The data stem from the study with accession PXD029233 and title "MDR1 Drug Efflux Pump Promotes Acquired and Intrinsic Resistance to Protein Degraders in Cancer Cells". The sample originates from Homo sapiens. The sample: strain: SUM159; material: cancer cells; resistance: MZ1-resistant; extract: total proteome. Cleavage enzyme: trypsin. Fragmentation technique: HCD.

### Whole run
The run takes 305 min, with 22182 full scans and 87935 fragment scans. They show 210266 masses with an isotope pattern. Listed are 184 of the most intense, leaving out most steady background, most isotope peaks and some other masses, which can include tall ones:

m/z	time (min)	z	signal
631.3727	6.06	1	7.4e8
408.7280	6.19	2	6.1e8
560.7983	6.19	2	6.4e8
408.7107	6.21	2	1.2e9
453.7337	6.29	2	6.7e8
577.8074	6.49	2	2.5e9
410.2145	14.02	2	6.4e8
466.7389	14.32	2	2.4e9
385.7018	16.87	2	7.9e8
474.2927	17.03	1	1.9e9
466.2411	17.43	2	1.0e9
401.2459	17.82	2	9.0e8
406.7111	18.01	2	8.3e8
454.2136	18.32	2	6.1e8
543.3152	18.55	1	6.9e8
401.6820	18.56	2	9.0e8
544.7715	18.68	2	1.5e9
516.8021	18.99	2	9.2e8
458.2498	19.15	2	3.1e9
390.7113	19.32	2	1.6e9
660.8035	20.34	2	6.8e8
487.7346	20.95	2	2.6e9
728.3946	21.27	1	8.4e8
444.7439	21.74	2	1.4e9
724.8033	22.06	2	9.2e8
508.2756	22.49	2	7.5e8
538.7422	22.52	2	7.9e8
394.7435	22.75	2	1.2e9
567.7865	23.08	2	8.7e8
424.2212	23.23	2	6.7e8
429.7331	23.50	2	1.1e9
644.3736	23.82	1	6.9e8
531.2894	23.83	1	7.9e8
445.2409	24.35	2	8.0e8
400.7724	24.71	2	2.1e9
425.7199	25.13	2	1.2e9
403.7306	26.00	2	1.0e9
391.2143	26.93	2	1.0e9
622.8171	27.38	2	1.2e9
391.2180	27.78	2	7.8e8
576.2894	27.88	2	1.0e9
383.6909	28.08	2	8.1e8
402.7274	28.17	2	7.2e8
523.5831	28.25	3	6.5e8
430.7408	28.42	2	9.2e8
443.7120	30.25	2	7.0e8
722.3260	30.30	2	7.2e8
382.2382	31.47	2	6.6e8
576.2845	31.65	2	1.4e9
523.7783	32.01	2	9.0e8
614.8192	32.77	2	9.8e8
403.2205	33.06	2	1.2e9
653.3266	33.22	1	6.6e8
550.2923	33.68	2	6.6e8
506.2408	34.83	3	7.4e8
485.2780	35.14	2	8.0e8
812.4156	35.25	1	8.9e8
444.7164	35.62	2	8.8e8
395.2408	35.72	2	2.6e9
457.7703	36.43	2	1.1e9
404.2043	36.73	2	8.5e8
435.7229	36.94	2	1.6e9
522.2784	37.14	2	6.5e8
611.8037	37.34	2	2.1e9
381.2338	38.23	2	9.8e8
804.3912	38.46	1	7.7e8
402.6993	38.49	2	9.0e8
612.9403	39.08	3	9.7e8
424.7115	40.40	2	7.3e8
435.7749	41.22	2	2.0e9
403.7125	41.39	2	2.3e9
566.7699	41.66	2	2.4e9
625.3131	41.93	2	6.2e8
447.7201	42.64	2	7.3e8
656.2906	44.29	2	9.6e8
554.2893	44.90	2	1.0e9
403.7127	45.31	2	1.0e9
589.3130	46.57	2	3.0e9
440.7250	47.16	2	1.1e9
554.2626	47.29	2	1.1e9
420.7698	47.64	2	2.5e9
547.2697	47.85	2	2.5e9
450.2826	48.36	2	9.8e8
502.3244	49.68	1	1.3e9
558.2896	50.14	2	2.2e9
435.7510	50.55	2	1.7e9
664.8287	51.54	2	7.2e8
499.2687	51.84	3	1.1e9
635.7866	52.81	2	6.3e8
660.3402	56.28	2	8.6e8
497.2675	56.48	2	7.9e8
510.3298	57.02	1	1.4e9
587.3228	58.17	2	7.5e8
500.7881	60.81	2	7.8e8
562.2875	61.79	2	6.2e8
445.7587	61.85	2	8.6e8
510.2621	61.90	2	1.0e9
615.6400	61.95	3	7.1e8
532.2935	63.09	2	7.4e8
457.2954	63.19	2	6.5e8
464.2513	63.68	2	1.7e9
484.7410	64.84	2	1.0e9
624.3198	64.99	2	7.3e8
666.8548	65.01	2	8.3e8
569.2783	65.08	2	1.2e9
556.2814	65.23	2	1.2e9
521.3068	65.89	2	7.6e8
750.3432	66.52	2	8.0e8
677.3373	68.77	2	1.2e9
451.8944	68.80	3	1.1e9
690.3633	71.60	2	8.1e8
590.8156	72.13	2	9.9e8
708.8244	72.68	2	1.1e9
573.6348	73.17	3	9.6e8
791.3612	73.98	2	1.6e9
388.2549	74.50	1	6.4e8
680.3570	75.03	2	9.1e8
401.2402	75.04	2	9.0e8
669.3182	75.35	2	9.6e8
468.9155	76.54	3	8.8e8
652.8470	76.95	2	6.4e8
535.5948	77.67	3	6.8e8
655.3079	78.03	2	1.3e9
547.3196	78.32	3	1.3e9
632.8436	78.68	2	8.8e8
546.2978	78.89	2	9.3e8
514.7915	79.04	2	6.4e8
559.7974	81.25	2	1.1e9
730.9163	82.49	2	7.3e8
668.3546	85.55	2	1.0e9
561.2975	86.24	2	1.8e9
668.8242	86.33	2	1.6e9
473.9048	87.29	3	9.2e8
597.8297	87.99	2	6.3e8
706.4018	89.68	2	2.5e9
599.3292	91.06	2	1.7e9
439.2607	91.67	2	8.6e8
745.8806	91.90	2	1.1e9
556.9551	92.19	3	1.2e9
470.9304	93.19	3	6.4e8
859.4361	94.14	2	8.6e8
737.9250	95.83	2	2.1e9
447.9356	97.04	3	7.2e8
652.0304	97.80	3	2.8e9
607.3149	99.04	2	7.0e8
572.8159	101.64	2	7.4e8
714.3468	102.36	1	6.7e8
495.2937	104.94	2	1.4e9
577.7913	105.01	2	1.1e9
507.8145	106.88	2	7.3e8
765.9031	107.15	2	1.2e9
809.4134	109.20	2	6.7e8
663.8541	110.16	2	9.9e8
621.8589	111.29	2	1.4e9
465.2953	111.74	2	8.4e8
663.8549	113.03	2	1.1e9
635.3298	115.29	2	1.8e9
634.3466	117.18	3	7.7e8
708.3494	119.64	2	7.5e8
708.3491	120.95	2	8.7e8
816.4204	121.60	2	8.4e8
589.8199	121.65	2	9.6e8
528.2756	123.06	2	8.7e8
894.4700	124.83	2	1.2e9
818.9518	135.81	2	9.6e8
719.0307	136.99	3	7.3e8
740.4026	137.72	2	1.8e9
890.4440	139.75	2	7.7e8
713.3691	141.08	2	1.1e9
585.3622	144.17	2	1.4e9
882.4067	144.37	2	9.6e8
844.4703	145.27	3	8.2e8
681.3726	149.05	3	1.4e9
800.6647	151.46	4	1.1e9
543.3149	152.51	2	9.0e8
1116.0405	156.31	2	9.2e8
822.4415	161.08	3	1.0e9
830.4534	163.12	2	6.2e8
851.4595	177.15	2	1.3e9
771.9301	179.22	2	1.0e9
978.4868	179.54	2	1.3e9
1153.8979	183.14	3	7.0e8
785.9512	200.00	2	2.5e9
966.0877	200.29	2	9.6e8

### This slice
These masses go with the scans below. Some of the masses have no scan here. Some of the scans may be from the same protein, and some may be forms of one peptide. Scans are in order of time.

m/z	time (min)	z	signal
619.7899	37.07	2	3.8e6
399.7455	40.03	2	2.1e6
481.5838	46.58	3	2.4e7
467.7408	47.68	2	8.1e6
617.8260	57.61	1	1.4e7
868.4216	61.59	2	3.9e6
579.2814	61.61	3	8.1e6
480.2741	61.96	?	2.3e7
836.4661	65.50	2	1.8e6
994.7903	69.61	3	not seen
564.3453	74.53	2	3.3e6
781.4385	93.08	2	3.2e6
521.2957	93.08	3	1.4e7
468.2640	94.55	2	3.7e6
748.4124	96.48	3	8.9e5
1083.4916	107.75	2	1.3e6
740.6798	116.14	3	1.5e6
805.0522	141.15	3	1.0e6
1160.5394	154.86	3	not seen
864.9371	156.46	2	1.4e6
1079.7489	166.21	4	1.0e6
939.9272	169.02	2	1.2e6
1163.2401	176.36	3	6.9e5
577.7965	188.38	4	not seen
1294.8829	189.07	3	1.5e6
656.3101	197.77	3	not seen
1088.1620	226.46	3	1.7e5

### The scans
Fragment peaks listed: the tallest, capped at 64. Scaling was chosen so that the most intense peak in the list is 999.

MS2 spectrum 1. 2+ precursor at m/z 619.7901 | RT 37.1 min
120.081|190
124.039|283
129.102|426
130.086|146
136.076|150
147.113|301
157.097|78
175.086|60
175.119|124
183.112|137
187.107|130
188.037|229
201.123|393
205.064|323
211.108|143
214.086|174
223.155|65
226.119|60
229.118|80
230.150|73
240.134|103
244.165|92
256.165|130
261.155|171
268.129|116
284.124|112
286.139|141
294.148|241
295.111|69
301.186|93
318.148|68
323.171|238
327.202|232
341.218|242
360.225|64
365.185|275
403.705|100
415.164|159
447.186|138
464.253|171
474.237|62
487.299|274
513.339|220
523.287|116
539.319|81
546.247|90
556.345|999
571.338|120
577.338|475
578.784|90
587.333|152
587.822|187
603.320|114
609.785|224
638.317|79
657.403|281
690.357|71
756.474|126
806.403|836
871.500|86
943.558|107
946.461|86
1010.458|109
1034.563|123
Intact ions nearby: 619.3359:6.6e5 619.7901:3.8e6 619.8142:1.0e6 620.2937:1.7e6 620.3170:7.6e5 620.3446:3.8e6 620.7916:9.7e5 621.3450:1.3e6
Ion assignments: y1 147.113, y2 261.155, y3 360.225, y4 523.287, y5 638.317, y7 806.403, y7^2 403.705, y9 1010.458, b2 229.118, b3 286.139, y1-H2O 129.102, y1-NH3 130.086, y9-CH4SO 946.461, b2-H2O 211.108, b3-H2O 268.129, b4-H2O 415.164, a2 201.123, PAD internal 284.124, PADY internal 447.186, Imm-Y 136.076
What it could be:
  EVGM(+15.99)PADYVNK | 0.99
Source protein: Cullin-5 (CUL5, Q93034)
Looks chimeric with: GM(+15.99)YDVGLPSRK [z=2] - b2 205.064, y4 487.299, y6 657.403, y7 756.474, y8 871.500, y9 1034.563

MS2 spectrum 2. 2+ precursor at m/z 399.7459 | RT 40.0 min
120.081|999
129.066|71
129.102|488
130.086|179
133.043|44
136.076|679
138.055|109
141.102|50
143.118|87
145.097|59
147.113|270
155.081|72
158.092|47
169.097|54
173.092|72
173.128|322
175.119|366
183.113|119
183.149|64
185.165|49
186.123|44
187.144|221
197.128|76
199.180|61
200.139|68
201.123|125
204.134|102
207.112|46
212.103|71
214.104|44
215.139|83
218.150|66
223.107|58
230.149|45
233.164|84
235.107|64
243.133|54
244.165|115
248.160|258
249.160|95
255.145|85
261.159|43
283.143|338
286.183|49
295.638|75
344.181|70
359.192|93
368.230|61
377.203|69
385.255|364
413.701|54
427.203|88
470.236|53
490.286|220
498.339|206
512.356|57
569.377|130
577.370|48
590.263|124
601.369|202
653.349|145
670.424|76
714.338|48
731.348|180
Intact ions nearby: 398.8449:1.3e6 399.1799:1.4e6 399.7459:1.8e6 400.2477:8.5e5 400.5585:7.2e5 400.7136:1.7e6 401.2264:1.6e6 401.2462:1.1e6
Ion assignments: y1 175.119, y3 385.255, y4 498.339, y5 569.377, y6 670.424, b2 129.066, y1-NH3 158.092, y3-NH3 368.230, b3-H2O 212.103, b4-H2O 283.143
What it could be:
  GATALPLR | 0.99
Source protein: Tyrosine-protein kinase ABL2 (ABL2, P42684)

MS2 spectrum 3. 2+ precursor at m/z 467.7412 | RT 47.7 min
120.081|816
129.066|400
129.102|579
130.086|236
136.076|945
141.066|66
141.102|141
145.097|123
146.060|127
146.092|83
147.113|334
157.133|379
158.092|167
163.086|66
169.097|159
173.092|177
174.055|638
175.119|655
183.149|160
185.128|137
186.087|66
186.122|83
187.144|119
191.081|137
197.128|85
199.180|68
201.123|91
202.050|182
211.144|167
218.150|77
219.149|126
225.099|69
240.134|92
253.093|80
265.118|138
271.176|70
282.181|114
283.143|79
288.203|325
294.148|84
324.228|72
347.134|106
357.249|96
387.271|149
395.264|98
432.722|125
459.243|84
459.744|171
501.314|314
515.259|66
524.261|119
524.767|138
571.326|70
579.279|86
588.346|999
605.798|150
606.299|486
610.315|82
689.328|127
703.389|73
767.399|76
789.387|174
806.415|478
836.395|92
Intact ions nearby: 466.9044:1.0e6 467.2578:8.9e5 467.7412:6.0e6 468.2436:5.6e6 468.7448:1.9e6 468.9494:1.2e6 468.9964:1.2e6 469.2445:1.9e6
Ion assignments: y1 175.119, y2 288.203, y6 588.346, y8 806.415, b3 347.134, y1-NH3 158.092, y2-NH3 271.176, y6-NH3 571.326, y8-NH3 789.387
What it could be:
  QM(+15.99)AVGSGLR | 0.60
  QQM(+15.99)KDIR | 0.25
  another sequence or form | 0.15
Source protein: E3 ubiquitin-protein ligase makorin-3 (MKRN3, Q13064), if the peptide is right

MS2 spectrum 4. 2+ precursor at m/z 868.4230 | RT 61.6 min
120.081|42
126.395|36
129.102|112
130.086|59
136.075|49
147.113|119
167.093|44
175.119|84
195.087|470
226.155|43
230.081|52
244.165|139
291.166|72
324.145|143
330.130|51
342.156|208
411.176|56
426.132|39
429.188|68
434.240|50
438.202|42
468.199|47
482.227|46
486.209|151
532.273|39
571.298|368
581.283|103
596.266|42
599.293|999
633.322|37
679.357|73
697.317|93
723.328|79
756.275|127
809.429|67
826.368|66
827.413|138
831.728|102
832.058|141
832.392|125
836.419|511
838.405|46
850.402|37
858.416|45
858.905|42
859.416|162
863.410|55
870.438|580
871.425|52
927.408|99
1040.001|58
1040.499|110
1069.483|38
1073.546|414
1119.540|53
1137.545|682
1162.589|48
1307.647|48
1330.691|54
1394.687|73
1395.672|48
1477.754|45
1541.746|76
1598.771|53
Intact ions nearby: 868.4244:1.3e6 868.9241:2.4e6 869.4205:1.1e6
Ion assignments: y1 147.113, y3 291.166, y4 438.202, y6 596.266, y7 697.317, y8 826.368, y9 927.408, y10 1040.499, y11 1137.545, y13 1307.647, y14 1394.687, y15 1541.746, y16 1598.771, b2 195.087, b3 342.156, b4 429.188, b5 486.209, b6 599.293, b8 809.429, y1-H2O 129.102, y1-NH3 130.086, y6-CH4SO 532.273, y7-CH4SO 633.322, y9-CH4SO 863.410, y11-CH4SO 1073.546, y11-H2O 1119.540, y14-CH4SO 1330.691, y15-CH4SO 1477.754, b3-H2O 324.145, b4-H2O 411.176, b5-H2O 468.199, b6-H2O 581.283, a2 167.093, a6 571.298, prec-CH4SO^2 836.419, prec-H2O^2 859.416, Imm-F 120.081
What it could be:
  HGFSGIPITETGTM(+15.99)GSK | 0.99
Source protein: Inosine-5'-monophosphate dehydrogenase 1 (IMPDH1, P20839)

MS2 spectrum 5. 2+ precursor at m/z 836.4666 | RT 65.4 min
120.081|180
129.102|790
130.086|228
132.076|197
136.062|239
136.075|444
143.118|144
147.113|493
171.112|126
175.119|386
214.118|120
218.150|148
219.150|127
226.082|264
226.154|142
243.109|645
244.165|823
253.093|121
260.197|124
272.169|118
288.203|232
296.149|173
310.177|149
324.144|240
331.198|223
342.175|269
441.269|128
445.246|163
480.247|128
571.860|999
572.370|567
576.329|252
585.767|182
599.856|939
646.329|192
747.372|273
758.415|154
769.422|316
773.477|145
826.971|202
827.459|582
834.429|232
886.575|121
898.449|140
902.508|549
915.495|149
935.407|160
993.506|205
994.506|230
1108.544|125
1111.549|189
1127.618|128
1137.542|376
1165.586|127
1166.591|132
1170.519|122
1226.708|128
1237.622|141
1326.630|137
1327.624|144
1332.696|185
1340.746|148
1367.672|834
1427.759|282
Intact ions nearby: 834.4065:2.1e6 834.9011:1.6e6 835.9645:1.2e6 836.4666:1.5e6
Ion assignments: y1 147.113, y2 244.165, y3 331.198, y4 445.246, y7 769.422, y8 898.449, b6 773.477, b7 902.508, b9 1127.618, b10 1226.708, b11 1340.746, b12 1427.759, y1-H2O 129.102, y1-NH3 130.086, y2-H2O 226.154, prec-H2O^2 826.971, prec-NH3^2 827.459, QVN internal 342.175, Imm-Y 136.075
What it could be:
  RQVLLYEPQVNSPK as its M+1 isotope | 0.99
Source protein: Cullin-5 (CUL5, Q93034)

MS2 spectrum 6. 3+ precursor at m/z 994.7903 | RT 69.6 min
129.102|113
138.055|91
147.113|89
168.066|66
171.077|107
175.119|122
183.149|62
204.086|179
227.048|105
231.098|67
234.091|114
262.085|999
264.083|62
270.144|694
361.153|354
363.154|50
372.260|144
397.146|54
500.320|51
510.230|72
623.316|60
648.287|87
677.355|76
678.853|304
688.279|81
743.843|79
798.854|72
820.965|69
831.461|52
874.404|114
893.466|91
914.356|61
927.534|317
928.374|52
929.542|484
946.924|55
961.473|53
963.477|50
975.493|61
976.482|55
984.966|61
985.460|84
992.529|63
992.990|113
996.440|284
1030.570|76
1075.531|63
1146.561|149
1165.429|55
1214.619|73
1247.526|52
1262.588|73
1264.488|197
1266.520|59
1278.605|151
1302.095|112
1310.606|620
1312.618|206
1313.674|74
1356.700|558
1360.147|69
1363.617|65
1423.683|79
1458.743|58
Ion assignments: y1 147.113, y3 372.260, y4 500.320, y7 831.461, y9 1075.531, y10 1146.561, y12 1356.700, y12^2 678.853, y24^2 1310.606, y25^2 1360.147, b2 262.085, b3 361.153, y1-H2O 129.102, y24-CH4SO^2 1278.605, y24-NH3^2 1302.095, b12-H2O 1264.488, a2 234.091, TE internal 231.098
What it could be:
  TC(+57.02)VPSTSAEDM(+15.99)SENVPIAEDTTEQPKK as its M+2 isotope | 0.90
Source protein: Rab proteins geranylgeranyltransferase component A 1 (CHM, P24386)

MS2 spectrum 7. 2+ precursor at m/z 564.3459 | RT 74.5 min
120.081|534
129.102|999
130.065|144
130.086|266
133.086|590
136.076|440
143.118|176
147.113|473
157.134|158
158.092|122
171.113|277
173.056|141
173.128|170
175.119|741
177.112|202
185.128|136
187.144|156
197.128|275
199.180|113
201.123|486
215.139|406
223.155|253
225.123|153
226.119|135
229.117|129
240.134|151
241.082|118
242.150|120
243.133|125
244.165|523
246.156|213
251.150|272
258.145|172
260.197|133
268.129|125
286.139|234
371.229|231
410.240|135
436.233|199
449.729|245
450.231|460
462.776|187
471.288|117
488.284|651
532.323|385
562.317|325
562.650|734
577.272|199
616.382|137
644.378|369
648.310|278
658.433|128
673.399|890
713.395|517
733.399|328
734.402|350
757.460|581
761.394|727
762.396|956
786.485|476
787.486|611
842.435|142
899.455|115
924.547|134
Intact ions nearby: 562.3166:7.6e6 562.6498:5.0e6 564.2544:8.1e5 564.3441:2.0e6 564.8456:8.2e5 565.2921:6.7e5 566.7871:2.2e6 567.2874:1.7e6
Ion assignments: y1 147.113, y4 488.284, y5 644.378, y6 757.460, b3 371.229, y1-NH3 130.086, a1 129.102
What it could be:
  (+43.01)-IITIRNINK | 0.60
  EIKILENLR | 0.10
  another sequence or form | 0.30
Source protein: Rho GTPase-activating protein 35 (ARHGAP35, Q9NRY4), if the peptide is right

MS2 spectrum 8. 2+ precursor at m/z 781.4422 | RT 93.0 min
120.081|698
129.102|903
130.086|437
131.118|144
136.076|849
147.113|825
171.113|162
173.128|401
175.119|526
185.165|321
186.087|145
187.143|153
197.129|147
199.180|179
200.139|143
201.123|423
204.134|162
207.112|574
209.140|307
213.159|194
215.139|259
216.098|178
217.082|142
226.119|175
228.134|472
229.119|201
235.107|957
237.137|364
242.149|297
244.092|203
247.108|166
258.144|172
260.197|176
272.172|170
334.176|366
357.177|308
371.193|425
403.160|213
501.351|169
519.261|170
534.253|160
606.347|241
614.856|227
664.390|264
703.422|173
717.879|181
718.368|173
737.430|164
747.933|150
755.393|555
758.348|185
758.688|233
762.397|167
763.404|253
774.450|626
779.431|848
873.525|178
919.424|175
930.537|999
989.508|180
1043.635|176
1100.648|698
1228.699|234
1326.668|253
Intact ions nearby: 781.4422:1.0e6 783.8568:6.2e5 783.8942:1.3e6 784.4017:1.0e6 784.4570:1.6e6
Ion assignments: y1 147.113, y4 501.351, y6 703.422, y7 774.450, y8 873.525, y9 930.537, y10 1043.635, y11 1100.648, y12 1228.699, y12^2 614.856, y13^2 664.390, b2 235.107, b3 334.176, b5 519.261, y1-H2O 129.102, y1-NH3 130.086, y12-NH3^2 606.347, a2 207.112, GLG internal 228.134, VAS internal 258.144, Imm-F 120.081
What it could be:
  SFVQGLGVASDVVRK | 0.99
Source protein: Glypican-1 (GPC1, P35052)

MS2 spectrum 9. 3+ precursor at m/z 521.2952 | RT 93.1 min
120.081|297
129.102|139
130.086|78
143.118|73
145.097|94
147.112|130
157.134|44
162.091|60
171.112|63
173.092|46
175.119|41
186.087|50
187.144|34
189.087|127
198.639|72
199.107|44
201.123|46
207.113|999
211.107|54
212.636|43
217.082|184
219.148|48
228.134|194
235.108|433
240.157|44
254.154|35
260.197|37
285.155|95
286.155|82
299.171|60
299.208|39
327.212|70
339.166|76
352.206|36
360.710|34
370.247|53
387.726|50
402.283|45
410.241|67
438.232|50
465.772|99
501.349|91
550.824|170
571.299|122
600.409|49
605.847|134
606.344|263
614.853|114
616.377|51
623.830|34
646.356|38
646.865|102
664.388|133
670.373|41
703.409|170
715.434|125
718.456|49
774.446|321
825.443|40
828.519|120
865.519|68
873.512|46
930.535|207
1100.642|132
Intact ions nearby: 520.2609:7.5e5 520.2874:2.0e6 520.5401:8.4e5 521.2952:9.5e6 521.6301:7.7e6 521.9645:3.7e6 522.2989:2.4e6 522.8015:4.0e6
Same neutral mass as scan 8, at another charge and at about the same time. Recurring here: scan 8's y4, y6, y7, y8, y9, y11, y12^2 and y13^2.
Ion assignments: y1 147.112, y3 402.283, y4 501.349, y5 616.377, y6 703.409, y6^2 352.206, y7 774.446, y7^2 387.726, y8 873.512, y9 930.535, y9^2 465.772, y11 1100.642, y11^2 550.824, y12^2 614.853, y12^3 410.241, y13^2 664.388, b2 235.108, y1-H2O 129.102, y1-NH3 130.086, y12-H2O^2 605.847, y12-NH3^2 606.344, a2 207.113, GL-CO internal 143.118, GL internal 171.112, QG internal 186.087, VQ internal 228.134, VQG internal 285.155, QGL internal 299.171, Imm-F 120.081
What it could be:
  SFVQGLGVASDVVRK | 0.99
Source protein: Glypican-1 (GPC1, P35052)
Looks chimeric with: VRAPM(+15.99)VNPTLGVHEADLLK [z=4] - y2 260.197, b3 327.212, b5 571.299, b6 670.373, y7 825.443

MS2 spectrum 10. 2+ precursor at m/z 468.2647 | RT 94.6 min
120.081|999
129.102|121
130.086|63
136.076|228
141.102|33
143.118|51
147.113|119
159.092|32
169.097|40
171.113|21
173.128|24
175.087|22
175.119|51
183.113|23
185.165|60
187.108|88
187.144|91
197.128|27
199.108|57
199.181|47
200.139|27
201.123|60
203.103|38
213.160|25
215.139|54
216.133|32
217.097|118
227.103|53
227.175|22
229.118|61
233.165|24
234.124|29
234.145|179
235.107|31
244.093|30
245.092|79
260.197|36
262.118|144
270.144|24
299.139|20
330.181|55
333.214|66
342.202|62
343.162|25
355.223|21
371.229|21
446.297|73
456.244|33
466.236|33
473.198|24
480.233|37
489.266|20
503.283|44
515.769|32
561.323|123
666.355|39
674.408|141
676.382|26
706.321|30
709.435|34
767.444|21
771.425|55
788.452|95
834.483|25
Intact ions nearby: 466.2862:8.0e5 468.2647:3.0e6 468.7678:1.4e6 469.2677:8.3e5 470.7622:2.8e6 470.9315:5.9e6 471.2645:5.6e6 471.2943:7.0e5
Ion assignments: y1 147.113, y2 234.145, y3 333.214, y4 446.297, y5 561.323, y6 674.408, y7 788.452, b2 262.118, y1-H2O 129.102, y1-NH3 130.086, y2-H2O 216.133, y4-NH3^2 215.139, y7-NH3 771.425, b2-NH3 245.092, b4-NH3 473.198, a2 234.124, VS-H2O internal 169.097, LV-CO internal 185.165, VS internal 187.108, ID-CO internal 201.123, LV internal 213.160, ID internal 229.118, IDL internal 342.202, NID internal 343.162, NIDL internal 456.244, Imm-F 120.081
What it could be:
  FNIDLVSK | 0.99
Source protein: Rab proteins geranylgeranyltransferase component A 1 (CHM, P24386) (or a close relative)

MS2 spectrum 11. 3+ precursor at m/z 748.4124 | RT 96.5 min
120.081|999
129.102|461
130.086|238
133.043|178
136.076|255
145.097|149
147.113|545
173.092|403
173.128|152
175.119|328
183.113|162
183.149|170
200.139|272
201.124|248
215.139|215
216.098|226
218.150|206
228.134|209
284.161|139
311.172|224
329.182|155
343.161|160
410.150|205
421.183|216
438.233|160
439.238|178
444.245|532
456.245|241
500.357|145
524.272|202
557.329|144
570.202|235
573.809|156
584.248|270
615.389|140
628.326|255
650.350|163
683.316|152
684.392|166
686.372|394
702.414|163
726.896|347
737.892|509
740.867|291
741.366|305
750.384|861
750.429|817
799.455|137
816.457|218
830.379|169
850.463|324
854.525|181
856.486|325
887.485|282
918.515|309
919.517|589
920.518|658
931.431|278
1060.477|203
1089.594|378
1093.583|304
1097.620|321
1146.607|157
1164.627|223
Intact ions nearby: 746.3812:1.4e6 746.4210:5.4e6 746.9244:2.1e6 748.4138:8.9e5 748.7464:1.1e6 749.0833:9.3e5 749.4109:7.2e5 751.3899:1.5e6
Ion assignments: y1 147.113, y2 218.150, y9 887.485, y9^2 444.245, y11 1097.620, b6 628.326, b10^2 524.272, b11 1146.607, b11^2 573.809, y1-H2O 129.102, y1-NH3 130.086, y2-H2O 200.139, y2-NH3 201.124, y16-H2O^2 799.455
What it could be:
  AGRPVM(+15.99)PPPQVPLPTSSISPAK | 0.90
Source protein: Tyrosine-protein kinase ABL2 (ABL2, P42684)

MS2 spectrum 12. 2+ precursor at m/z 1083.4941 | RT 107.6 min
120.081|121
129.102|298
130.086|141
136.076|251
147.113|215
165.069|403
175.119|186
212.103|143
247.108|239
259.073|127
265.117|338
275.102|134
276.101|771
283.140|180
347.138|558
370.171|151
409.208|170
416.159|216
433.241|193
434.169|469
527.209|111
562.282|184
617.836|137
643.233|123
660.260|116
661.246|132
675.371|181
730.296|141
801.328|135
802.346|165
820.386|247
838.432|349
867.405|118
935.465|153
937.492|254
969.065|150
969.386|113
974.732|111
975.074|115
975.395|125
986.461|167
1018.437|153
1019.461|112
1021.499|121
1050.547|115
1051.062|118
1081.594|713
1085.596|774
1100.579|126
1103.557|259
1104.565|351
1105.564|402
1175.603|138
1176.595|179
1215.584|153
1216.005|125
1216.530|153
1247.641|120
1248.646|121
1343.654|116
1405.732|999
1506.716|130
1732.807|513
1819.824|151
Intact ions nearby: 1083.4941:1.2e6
Ion assignments: y1 147.113, y4 433.241, y5 562.282, y6 675.371, y7 838.432, y8 937.492, y9 1100.579, y10 1215.584, y11 1343.654, y12 1506.716, y14 1732.807, y15 1819.824, b2 276.101, b3 347.138, b4 434.169, b6 660.260, y1-H2O 129.102, y1-NH3 130.086, b2-CH4SO 212.103, b2-NH3 259.073, b3-CH4SO 283.140, b4-CH4SO 370.171, b4-H2O 416.159, b6-NH3 643.233, Imm-Y 136.076
What it could be:
  M(+15.99)QASPEYQDYVYLEGTQK | 0.99
Source protein: Rho GTPase-activating protein 35 (ARHGAP35, Q9NRY4)

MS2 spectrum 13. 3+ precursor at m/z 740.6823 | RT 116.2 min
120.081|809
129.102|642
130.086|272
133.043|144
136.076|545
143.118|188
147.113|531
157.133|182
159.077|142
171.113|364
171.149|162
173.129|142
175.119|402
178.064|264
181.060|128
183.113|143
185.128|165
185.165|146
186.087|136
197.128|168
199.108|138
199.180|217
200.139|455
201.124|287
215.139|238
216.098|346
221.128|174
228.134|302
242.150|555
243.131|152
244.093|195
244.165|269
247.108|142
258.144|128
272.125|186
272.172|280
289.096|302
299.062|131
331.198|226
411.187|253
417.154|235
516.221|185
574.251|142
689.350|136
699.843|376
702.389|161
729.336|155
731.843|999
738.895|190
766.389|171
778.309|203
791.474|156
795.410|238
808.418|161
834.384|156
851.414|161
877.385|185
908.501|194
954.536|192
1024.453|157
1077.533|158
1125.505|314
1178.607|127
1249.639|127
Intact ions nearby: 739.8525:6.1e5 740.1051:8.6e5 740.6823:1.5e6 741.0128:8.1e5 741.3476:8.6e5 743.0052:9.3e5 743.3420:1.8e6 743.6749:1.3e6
Ion assignments: y1 175.119, y12^2 731.843, b2 289.096, b3 417.154, b4 516.221, y12-CH4SO^2 699.843, a1 133.043, Imm-F 120.081, Imm-Y 136.076
What it could be:
  C(+57.02)QQVLEPPYDEM(+15.99)FAAHLR | 0.90
Source protein: PCI domain-containing protein 2 (PCID2, Q5JVF3)

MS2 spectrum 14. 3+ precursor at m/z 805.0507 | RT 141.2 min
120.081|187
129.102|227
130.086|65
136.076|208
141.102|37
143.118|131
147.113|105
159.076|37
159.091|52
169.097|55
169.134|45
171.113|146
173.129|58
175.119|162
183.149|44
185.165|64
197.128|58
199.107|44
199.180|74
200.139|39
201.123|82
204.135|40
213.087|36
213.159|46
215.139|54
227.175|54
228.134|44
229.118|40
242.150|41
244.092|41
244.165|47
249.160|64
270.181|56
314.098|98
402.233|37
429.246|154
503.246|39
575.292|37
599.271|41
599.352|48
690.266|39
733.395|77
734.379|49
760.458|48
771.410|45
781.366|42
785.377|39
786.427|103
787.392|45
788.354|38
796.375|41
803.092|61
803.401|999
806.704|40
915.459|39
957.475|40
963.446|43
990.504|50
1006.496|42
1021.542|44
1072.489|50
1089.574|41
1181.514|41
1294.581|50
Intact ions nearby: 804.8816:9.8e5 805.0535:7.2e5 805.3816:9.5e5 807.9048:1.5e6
Ion assignments: y1 175.119, y18^2 963.446, y20^2 1072.489, b2 171.113, b3 270.181, y4-NH3 429.246, a2 143.118, Imm-F 120.081
What it could be:
  GLVAM(+15.99)ANAGSHDNGSQFFFTLGR | 0.60
  another sequence or form | 0.40
Source protein: Spliceosome-associated protein CWC27 homolog (CWC27, Q6UX04), if the peptide is right

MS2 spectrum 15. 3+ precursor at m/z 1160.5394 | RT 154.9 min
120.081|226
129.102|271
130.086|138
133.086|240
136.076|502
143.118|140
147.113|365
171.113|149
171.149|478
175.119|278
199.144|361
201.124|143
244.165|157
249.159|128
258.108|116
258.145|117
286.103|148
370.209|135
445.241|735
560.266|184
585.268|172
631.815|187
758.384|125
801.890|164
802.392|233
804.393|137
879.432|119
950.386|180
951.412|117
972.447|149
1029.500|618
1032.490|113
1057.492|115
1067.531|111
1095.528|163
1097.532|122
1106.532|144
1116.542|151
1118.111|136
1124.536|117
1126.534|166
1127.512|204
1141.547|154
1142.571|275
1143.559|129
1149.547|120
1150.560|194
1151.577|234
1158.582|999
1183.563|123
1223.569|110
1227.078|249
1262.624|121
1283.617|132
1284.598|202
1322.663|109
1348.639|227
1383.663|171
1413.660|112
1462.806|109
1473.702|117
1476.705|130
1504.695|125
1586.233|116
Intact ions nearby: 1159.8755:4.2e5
Ion assignments: y1 147.113, y5 445.241, y6 560.266, y10 1029.500, b2 171.113, b3 258.145, y1-H2O 129.102, y1-NH3 130.086, a2 143.118, EGA internal 258.108, PLC(+57.02)VD internal 585.268, Imm-F 120.081
What it could be:
  VASFC(+57.02)TLTDM(+15.99)QHGQDLEGAQELPLC(+57.02)VDPGSGK as its M+3 isotope | 0.55
  another sequence or form | 0.45
Source protein: Signal-induced proliferation-associated 1-like protein 2 (SIPA1L2, Q9P2F8), if the peptide is right

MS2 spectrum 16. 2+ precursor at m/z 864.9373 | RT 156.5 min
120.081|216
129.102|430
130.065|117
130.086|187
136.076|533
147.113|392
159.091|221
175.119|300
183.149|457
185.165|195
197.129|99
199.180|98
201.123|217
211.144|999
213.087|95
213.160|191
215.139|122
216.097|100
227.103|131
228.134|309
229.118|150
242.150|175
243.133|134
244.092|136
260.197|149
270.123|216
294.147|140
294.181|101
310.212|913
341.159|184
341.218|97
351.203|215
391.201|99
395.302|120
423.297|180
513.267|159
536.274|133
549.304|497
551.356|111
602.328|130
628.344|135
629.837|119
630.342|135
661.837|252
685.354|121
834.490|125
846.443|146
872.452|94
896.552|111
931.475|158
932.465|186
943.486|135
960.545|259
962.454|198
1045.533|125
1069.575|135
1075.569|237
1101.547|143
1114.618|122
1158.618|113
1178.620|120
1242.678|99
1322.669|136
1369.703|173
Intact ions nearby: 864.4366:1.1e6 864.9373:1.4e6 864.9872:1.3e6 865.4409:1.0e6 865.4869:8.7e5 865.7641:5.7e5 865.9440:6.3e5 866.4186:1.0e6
Ion assignments: y1 147.113, y2 260.197, y7 872.452, y8 943.486, y12 1369.703, y12^2 685.354, y1-H2O 129.102, y1-NH3 130.086, b2-H2O 270.123, b3-H2O 341.159, Imm-F 120.081, Imm-Y 136.076, Imm-W 159.091
What it could be:
  WTAPESLAYNTFSIK as its M+1 isotope | 0.80
  another sequence or form | 0.20
Source protein: Tyrosine-protein kinase ABL2 (ABL2, P42684), if the peptide is right

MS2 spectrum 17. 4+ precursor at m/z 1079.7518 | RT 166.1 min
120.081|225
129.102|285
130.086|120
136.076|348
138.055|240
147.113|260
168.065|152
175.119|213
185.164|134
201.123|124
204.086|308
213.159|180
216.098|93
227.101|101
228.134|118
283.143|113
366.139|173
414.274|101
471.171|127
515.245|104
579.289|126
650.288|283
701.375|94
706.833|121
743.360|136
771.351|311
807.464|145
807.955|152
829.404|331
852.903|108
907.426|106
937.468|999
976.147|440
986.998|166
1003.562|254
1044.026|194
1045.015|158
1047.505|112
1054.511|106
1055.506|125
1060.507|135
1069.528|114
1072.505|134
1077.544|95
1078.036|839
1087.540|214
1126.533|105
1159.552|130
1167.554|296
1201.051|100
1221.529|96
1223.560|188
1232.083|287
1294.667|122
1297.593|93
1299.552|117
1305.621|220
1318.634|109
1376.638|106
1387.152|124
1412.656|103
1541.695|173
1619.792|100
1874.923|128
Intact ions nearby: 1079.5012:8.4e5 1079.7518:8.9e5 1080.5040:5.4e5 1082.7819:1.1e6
Ion assignments: y1 147.113, y9 907.426, y10 1054.511, y13 1376.638, y18^2 937.468, y19^2 986.998, y20^2 1044.026, y21^2 1087.540, y22^2 1167.554, y23^2 1232.083, y24^2 1305.621, y25^2 1387.152, b3 216.098, b6 515.245, b9 829.404, b11 1055.506, b13 1299.552, b13^2 650.288, b14 1412.656, b14^2 706.833, b15 1541.695, b15^2 771.351, b34^3 1223.560, y1-H2O 129.102, y1-NH3 130.086, EP internal 227.101, IN internal 228.134, PEED internal 471.171, Imm-F 120.081, Imm-Y 136.076
What it could be:
  SAGAEVKGEPEEDLEYFEC(+57.02)SNVPVSTINHAFSSSEAGIEK as its M+2 isotope | 0.90
Source protein: Transforming acidic coiled-coil-containing protein 1 (TACC1, O75410)

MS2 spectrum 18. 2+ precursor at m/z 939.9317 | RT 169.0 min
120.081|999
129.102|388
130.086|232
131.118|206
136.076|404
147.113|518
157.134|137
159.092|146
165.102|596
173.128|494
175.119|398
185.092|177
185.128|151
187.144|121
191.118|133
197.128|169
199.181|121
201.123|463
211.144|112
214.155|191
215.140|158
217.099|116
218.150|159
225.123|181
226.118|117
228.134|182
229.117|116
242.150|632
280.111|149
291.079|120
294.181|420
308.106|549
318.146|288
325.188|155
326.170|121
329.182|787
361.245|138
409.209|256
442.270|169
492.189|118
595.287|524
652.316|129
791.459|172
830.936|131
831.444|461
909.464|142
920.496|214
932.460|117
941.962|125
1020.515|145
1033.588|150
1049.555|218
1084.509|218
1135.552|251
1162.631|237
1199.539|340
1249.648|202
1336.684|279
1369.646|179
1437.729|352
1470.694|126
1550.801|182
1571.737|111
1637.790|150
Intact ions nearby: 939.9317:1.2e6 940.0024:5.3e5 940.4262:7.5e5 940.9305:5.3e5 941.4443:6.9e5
Ion assignments: y1 147.113, y2 294.181, y3 409.209, y4 595.287, y9 1084.509, y10 1199.539, y12 1369.646, y13 1470.694, y14 1571.737, b2 308.106, y1-H2O 129.102, y1-NH3 130.086, y9-CH4SO 1020.515, b4-H2O 492.189, a2 280.111, Imm-F 120.081, Imm-W 159.092
What it could be:
  FC(+57.02)TTGIDGAM(+15.99)TIWDFK | 0.90
Source protein: Actin-related protein 2/3 complex subunit 1A (ARPC1A, Q92747)
Looks chimeric with: LQSSDGEIFEVDVEIAK [z=2] - y2 218.150, b2 242.150, b3 329.182, y9 1049.555, y10 1162.631, y15 1637.790

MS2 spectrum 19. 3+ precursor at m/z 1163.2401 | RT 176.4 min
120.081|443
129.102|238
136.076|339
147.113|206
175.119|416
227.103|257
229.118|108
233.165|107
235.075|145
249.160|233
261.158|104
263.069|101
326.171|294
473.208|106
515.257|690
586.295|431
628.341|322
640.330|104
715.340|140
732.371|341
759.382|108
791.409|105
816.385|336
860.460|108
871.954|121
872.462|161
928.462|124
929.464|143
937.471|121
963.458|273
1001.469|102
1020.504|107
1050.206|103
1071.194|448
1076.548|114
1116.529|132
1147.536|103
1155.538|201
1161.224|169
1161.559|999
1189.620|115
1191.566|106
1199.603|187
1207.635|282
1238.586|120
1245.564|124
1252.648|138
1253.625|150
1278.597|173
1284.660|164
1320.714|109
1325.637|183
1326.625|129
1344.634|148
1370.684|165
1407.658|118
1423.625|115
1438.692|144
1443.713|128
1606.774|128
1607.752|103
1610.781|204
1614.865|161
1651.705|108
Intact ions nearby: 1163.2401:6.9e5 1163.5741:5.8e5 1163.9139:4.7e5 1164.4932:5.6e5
Ion assignments: y1 175.119, y6 732.371, y7 860.460, y10 1189.620, y15^2 871.954, y26^2 1443.713, y29^3 1071.194, y6-NH3 715.340, a2 249.160, Imm-Y 136.076, y15^2 isotope 872.462
What it could be:
  YLPEVM(+15.99)GDGLANQINNPEVEVDITKPDMTIR | 0.60
  another sequence or form | 0.40
Source protein: Glypican-1 (GPC1, P35052), if the peptide is right

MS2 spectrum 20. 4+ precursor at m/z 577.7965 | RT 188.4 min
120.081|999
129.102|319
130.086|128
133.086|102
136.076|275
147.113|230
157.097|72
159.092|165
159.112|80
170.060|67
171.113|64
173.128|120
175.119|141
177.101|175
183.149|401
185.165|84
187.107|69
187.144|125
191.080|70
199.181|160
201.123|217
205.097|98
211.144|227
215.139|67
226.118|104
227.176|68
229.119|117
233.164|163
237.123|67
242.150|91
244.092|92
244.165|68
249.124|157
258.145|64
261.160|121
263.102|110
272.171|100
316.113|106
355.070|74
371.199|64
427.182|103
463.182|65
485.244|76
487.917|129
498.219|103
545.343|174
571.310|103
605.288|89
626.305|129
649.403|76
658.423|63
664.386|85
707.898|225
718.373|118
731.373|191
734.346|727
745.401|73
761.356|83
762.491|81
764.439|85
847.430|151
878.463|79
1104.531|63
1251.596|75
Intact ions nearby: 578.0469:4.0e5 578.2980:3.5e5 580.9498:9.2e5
Ion assignments: y1 147.113, y3 371.199, y4 485.244, y6 745.401, y9 1104.531, y10 1251.596, y10^2 626.305, y12^2 731.373, y12^3 487.917, b6 734.346, b7 847.430, y1-H2O 129.102, y1-NH3 130.086, y3-H2O^2 177.101, Imm-F 120.081
What it could be:
  ERSVFDIPIFTEEFLNHSK | 0.90
Source protein: High mobility group protein 20A (HMG20A, Q9NP66)

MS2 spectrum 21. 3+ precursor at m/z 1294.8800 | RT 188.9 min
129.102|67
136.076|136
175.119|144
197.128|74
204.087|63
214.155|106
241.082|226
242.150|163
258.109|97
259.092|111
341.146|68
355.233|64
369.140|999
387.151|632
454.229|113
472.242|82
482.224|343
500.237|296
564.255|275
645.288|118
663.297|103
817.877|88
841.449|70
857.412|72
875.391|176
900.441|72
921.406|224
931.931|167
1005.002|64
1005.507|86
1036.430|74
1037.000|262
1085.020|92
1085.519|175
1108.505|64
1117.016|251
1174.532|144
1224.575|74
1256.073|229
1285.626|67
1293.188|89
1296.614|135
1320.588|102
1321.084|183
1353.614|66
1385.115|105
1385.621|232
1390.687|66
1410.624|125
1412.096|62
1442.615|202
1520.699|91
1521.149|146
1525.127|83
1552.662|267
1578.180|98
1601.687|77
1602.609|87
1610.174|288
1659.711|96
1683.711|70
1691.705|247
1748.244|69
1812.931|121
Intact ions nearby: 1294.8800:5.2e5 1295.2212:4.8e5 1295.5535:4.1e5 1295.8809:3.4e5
Ion assignments: y1 175.119, y4 564.255, y7 921.406, y8 1036.430, y11 1390.687, y13^2 817.877, y14^2 875.391, y15^2 931.931, y17^2 1037.000, y18^2 1117.016, y19^2 1174.532, y20^2 1256.073, y21^2 1320.588, y22^2 1385.115, y23^2 1442.615, y25^2 1552.662, y26^2 1610.174, y27^2 1691.705, y28^2 1748.244, b2 259.092, b3 387.151, b4 500.237, b5 663.297, b27^2 1659.711, y7-CH4SO 857.412, y17-CH4SO^2 1005.002, y18-CH4SO^2 1085.020, y18-NH3^2 1108.505, y23-CH4SO^2 1410.624, y26-CH4SO^2 1578.180, b2-H2O 241.082, b3-H2O 369.140, b4-H2O 482.224, b5-H2O 645.288, a4 472.242, QL-CO internal 214.155, QL internal 242.150, EQ internal 258.109, Imm-Y 136.076, y17-CH4SO^2 isotope 1005.507, y18-CH4SO^2 isotope 1085.519, y21^2 isotope 1321.084, y22^2 isotope 1385.621
What it could be:
  EEQLYDGYDEEYDC(+57.02)PILDEDRVVDELDNQM(+15.99)R as its M+1 isotope | 0.99
Source protein: Adenylate kinase isoenzyme 6 (AK6, Q9Y3D8)

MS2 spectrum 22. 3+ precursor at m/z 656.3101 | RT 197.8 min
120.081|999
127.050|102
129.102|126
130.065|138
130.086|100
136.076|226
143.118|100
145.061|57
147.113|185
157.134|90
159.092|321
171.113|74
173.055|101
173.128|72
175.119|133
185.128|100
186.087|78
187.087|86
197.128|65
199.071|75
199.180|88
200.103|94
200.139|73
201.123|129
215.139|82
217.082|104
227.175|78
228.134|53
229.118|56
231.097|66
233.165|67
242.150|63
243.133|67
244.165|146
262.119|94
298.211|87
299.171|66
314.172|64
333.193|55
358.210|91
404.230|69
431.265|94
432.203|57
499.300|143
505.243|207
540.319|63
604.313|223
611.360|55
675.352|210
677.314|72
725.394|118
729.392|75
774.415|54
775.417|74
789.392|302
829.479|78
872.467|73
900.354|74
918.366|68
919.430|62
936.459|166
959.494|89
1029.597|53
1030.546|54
Ion assignments: y1 147.113, y2 244.165, y3 358.210, y4 505.243, y5 604.313, y6 675.352, y7 789.392, y8 936.459, b2 173.055, b9 918.366, y1-H2O 129.102, y1-NH3 130.086, y7-CH4SO 725.394, y8-CH4SO 872.467, y8-NH3 919.430, b9-H2O 900.354, a2 145.061, AV-CO internal 143.118, AL-CO internal 157.134, AV internal 171.113, AL internal 185.128, NA internal 186.087, SE-H2O internal 199.071, DL-CO internal 201.123, LE-CO internal 215.139, SE internal 217.082, DL internal 229.118, ET internal 231.097, LE internal 243.133, FN internal 262.119, LEA internal 314.172, Imm-F 120.081
What it could be:
  GDSETDLEALFNAVM(+15.99)NPK | 0.99
Source protein: Transcriptional coactivator YAP1 (YAP1, P46937)

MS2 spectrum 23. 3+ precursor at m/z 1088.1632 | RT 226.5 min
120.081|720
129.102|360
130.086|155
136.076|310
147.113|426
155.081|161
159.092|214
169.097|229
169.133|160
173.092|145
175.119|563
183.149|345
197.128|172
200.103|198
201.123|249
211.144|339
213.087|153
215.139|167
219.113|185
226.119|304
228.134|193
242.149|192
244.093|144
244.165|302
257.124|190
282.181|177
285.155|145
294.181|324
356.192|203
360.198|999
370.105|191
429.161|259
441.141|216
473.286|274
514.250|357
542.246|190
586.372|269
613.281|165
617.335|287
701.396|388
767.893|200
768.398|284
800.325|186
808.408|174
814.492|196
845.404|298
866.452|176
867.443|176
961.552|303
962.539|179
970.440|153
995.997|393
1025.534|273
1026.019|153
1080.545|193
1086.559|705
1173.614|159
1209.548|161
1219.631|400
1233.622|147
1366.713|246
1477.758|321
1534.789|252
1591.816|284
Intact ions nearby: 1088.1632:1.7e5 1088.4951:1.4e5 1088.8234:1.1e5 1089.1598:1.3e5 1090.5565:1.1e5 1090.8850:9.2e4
Ion assignments: y1 175.119, y3 360.198, y4 473.286, y5 586.372, y6 701.396, y7 814.492, y8 961.552, y10 1219.631, y11 1366.713, y13 1534.789, y13^2 767.893, y14 1591.816, b3 257.124, AGP internal 226.119, Imm-F 120.081, Imm-Y 136.076, y13^2 isotope 768.398
What it could be:
  AGQSTEEEM(+15.99)YNNETAGPAFEEFLDLLGQR | 0.90
Source protein: Signal-induced proliferation-associated 1-like protein 2 (SIPA1L2, Q9P2F8)

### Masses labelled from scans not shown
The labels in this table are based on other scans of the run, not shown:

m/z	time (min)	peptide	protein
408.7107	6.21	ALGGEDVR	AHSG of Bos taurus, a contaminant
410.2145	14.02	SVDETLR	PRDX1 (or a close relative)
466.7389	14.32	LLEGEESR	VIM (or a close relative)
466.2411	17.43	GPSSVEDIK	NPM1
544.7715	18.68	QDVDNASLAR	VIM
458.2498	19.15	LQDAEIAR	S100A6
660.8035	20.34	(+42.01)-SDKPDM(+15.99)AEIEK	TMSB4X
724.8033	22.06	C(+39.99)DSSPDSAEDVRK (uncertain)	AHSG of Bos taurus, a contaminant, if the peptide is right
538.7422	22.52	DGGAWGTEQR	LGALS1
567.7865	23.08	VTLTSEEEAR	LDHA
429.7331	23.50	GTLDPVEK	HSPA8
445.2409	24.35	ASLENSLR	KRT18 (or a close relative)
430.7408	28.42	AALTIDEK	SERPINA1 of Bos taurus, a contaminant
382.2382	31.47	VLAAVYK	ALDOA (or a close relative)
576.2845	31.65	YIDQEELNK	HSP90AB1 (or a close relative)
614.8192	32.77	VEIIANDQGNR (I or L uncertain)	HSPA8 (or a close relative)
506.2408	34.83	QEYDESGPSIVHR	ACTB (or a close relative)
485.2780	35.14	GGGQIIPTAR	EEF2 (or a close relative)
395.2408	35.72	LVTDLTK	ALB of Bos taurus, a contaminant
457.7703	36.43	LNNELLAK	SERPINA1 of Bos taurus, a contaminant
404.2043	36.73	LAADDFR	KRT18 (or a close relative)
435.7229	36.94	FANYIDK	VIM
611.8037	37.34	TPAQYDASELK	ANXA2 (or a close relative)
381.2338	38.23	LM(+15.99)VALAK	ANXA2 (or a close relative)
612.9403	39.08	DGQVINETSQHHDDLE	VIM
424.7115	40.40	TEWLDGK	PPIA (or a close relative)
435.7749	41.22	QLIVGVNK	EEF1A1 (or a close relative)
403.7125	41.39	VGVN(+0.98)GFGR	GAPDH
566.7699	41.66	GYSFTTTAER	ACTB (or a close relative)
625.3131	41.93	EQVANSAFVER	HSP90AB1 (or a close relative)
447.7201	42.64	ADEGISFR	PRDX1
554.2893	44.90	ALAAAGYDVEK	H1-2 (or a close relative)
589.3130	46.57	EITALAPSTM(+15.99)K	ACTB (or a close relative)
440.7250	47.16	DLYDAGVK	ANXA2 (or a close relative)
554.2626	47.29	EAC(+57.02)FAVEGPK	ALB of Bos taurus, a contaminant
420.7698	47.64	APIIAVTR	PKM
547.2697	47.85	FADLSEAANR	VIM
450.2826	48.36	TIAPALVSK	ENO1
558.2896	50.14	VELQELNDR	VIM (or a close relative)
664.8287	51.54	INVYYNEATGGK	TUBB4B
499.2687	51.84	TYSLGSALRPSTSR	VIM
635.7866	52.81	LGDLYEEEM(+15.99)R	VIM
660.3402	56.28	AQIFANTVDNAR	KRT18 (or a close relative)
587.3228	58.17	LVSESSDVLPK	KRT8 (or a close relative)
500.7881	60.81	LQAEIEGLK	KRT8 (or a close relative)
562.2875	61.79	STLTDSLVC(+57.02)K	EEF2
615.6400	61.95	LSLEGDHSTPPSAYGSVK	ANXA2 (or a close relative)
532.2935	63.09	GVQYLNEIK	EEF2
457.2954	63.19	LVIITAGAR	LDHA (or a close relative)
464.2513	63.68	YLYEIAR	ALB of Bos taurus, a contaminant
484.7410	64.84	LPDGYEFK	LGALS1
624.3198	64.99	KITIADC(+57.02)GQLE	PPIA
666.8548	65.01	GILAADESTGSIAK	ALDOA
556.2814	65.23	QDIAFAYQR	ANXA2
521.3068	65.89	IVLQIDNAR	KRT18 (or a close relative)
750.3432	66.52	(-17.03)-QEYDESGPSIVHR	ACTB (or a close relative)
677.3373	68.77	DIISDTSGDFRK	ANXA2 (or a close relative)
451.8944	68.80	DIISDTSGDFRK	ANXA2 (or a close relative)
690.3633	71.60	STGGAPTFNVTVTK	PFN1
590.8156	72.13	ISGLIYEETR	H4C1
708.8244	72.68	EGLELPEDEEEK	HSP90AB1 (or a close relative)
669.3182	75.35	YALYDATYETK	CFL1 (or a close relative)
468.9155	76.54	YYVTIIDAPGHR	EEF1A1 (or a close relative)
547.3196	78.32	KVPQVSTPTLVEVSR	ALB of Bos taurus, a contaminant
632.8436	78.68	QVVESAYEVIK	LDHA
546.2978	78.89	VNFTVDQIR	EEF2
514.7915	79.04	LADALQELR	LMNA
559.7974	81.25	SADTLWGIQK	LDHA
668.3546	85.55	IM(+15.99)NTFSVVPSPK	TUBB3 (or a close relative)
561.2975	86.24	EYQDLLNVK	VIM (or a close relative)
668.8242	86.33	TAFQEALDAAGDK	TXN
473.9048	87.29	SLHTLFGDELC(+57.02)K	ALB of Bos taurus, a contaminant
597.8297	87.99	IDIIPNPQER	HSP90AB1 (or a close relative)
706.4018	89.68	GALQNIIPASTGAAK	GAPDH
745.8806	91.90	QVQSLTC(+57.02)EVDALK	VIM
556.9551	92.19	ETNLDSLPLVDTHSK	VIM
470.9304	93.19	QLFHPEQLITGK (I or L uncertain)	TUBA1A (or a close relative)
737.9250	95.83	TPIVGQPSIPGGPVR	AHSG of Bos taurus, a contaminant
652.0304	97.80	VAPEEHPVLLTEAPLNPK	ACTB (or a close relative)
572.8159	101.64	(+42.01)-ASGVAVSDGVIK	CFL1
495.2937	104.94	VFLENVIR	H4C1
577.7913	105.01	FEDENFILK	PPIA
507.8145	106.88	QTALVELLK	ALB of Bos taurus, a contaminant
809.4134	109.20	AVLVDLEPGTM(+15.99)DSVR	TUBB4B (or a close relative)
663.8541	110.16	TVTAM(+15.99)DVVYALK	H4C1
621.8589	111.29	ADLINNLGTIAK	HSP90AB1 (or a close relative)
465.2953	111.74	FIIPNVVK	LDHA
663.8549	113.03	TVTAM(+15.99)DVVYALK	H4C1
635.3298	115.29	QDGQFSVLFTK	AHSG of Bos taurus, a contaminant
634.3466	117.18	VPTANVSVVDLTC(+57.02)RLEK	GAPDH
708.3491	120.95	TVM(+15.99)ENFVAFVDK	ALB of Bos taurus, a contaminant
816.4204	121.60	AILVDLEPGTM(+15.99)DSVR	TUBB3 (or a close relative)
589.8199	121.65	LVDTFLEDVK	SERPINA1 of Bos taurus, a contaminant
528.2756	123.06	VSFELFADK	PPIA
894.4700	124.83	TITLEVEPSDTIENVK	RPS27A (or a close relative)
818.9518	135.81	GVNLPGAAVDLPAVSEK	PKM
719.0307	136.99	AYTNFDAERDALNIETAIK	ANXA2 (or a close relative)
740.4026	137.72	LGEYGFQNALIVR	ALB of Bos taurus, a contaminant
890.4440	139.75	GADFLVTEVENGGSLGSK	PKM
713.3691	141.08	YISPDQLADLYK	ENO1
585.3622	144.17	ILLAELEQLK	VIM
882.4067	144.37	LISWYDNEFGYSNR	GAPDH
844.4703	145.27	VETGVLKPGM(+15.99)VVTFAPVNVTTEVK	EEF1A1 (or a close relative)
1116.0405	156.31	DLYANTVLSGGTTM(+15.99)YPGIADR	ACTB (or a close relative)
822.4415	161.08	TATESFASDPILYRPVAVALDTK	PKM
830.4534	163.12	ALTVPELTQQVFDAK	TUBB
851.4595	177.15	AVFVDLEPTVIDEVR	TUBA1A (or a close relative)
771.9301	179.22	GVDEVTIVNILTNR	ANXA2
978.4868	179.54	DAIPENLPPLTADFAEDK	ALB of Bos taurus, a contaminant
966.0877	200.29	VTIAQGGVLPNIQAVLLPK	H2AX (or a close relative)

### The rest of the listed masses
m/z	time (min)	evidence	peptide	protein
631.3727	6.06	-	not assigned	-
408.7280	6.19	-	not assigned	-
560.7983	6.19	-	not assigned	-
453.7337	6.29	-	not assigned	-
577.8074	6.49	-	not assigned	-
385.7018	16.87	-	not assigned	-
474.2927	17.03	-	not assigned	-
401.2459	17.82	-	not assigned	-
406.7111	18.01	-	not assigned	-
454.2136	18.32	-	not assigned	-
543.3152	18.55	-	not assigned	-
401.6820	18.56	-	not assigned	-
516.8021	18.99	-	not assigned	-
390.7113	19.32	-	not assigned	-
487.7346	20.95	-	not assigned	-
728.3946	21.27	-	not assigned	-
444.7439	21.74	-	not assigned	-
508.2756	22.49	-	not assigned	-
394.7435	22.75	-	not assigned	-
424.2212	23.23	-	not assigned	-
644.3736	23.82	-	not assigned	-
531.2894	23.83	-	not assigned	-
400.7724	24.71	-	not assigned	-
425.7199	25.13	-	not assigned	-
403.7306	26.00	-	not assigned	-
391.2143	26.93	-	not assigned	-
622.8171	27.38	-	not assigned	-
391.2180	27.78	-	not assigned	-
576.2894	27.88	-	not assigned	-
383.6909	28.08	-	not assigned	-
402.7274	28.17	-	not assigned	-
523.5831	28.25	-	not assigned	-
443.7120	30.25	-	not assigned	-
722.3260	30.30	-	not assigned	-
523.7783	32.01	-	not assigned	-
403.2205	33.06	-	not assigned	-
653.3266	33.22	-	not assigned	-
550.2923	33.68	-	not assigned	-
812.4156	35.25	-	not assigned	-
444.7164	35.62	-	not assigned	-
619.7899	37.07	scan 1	EVGM(+15.99)PADYVNK	CUL5
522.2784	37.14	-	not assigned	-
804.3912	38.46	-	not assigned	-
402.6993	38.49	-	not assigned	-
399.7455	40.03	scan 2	GATALPLR	ABL2
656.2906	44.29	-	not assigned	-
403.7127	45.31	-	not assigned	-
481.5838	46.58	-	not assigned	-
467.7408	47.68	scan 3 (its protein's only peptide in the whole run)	QM(+15.99)AVGSGLR (uncertain)	MKRN3, if the peptide is right (rests on one peptide)
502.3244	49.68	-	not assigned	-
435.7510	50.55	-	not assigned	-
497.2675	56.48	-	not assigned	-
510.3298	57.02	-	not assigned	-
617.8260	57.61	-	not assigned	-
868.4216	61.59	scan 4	HGFSGIPITETGTM(+15.99)GSK	IMPDH1
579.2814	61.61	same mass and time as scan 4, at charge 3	HGFSGIPITETGTM(+15.99)GSK	IMPDH1
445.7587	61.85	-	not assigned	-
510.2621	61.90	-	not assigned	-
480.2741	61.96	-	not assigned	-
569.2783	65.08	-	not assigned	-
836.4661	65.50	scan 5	RQVLLYEPQVNSPK as its M+1 isotope	CUL5
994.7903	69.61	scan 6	TC(+57.02)VPSTSAEDM(+15.99)SENVPIAEDTTEQPKK as its M+2 isotope	CHM
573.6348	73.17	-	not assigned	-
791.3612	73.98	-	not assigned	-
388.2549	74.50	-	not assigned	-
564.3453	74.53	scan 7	(+43.01)-IITIRNINK (uncertain)	ARHGAP35, if the peptide is right
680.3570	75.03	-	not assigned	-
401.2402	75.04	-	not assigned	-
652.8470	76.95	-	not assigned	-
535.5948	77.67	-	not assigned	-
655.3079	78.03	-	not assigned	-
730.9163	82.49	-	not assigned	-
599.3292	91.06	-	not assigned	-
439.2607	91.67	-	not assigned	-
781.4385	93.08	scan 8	SFVQGLGVASDVVRK	GPC1
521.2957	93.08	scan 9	SFVQGLGVASDVVRK	GPC1
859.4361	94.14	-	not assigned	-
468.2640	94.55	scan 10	FNIDLVSK	CHM (or a close relative)
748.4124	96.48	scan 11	AGRPVM(+15.99)PPPQVPLPTSSISPAK	ABL2
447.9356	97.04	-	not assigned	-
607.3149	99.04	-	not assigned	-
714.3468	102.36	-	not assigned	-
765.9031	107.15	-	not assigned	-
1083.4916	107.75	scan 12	M(+15.99)QASPEYQDYVYLEGTQK	ARHGAP35
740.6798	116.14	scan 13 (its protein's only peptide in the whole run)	C(+57.02)QQVLEPPYDEM(+15.99)FAAHLR	PCID2 (rests on one peptide)
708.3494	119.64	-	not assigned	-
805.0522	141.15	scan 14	GLVAM(+15.99)ANAGSHDNGSQFFFTLGR (uncertain)	CWC27, if the peptide is right
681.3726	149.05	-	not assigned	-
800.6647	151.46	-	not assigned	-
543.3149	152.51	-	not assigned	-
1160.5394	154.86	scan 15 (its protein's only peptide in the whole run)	VASFC(+57.02)TLTDM(+15.99)QHGQDLEGAQELPLC(+57.02)VDPGSGK as its M+3 isotope (uncertain)	SIPA1L2, if the peptide is right (rests on one peptide)
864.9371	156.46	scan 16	WTAPESLAYNTFSIK as its M+1 isotope (uncertain)	ABL2, if the peptide is right
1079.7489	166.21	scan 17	SAGAEVKGEPEEDLEYFEC(+57.02)SNVPVSTINHAFSSSEAGIEK as its M+2 isotope	TACC1
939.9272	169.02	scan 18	FC(+57.02)TTGIDGAM(+15.99)TIWDFK	ARPC1A
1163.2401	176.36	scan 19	YLPEVM(+15.99)GDGLANQINNPEVEVDITKPDMTIR (uncertain)	GPC1, if the peptide is right
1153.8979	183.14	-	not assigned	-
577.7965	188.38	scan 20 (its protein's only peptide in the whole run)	ERSVFDIPIFTEEFLNHSK	HMG20A (rests on one peptide)
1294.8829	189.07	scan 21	EEQLYDGYDEEYDC(+57.02)PILDEDRVVDELDNQM(+15.99)R as its M+1 isotope	AK6
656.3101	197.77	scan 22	GDSETDLEALFNAVM(+15.99)NPK	YAP1
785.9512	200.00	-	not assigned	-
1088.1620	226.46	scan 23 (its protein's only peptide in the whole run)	AGQSTEEEM(+15.99)YNNETAGPAFEEFLDLLGQR	SIPA1L2 (rests on one peptide)

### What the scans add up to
- Scans 1 and 5: 2 peptides of Cullin-5 (CUL5, Q93034). These scans cover residues 482-492 and 645-658 of its 780 residues.
- Scans 2 and 11: 2 peptides of Tyrosine-protein kinase ABL2 (ABL2, P42684). These scans cover residues 856-863 and 1036-1057 of its 1182 residues. Scan 16 may belong here too.
- Scans 6 and 10: 2 peptides of Rab proteins geranylgeranyltransferase component A 1 (CHM, P24386). These scans cover residues 186-212 and 227-234 of its 653 residues. 1 of the peptides could also come from a close relative.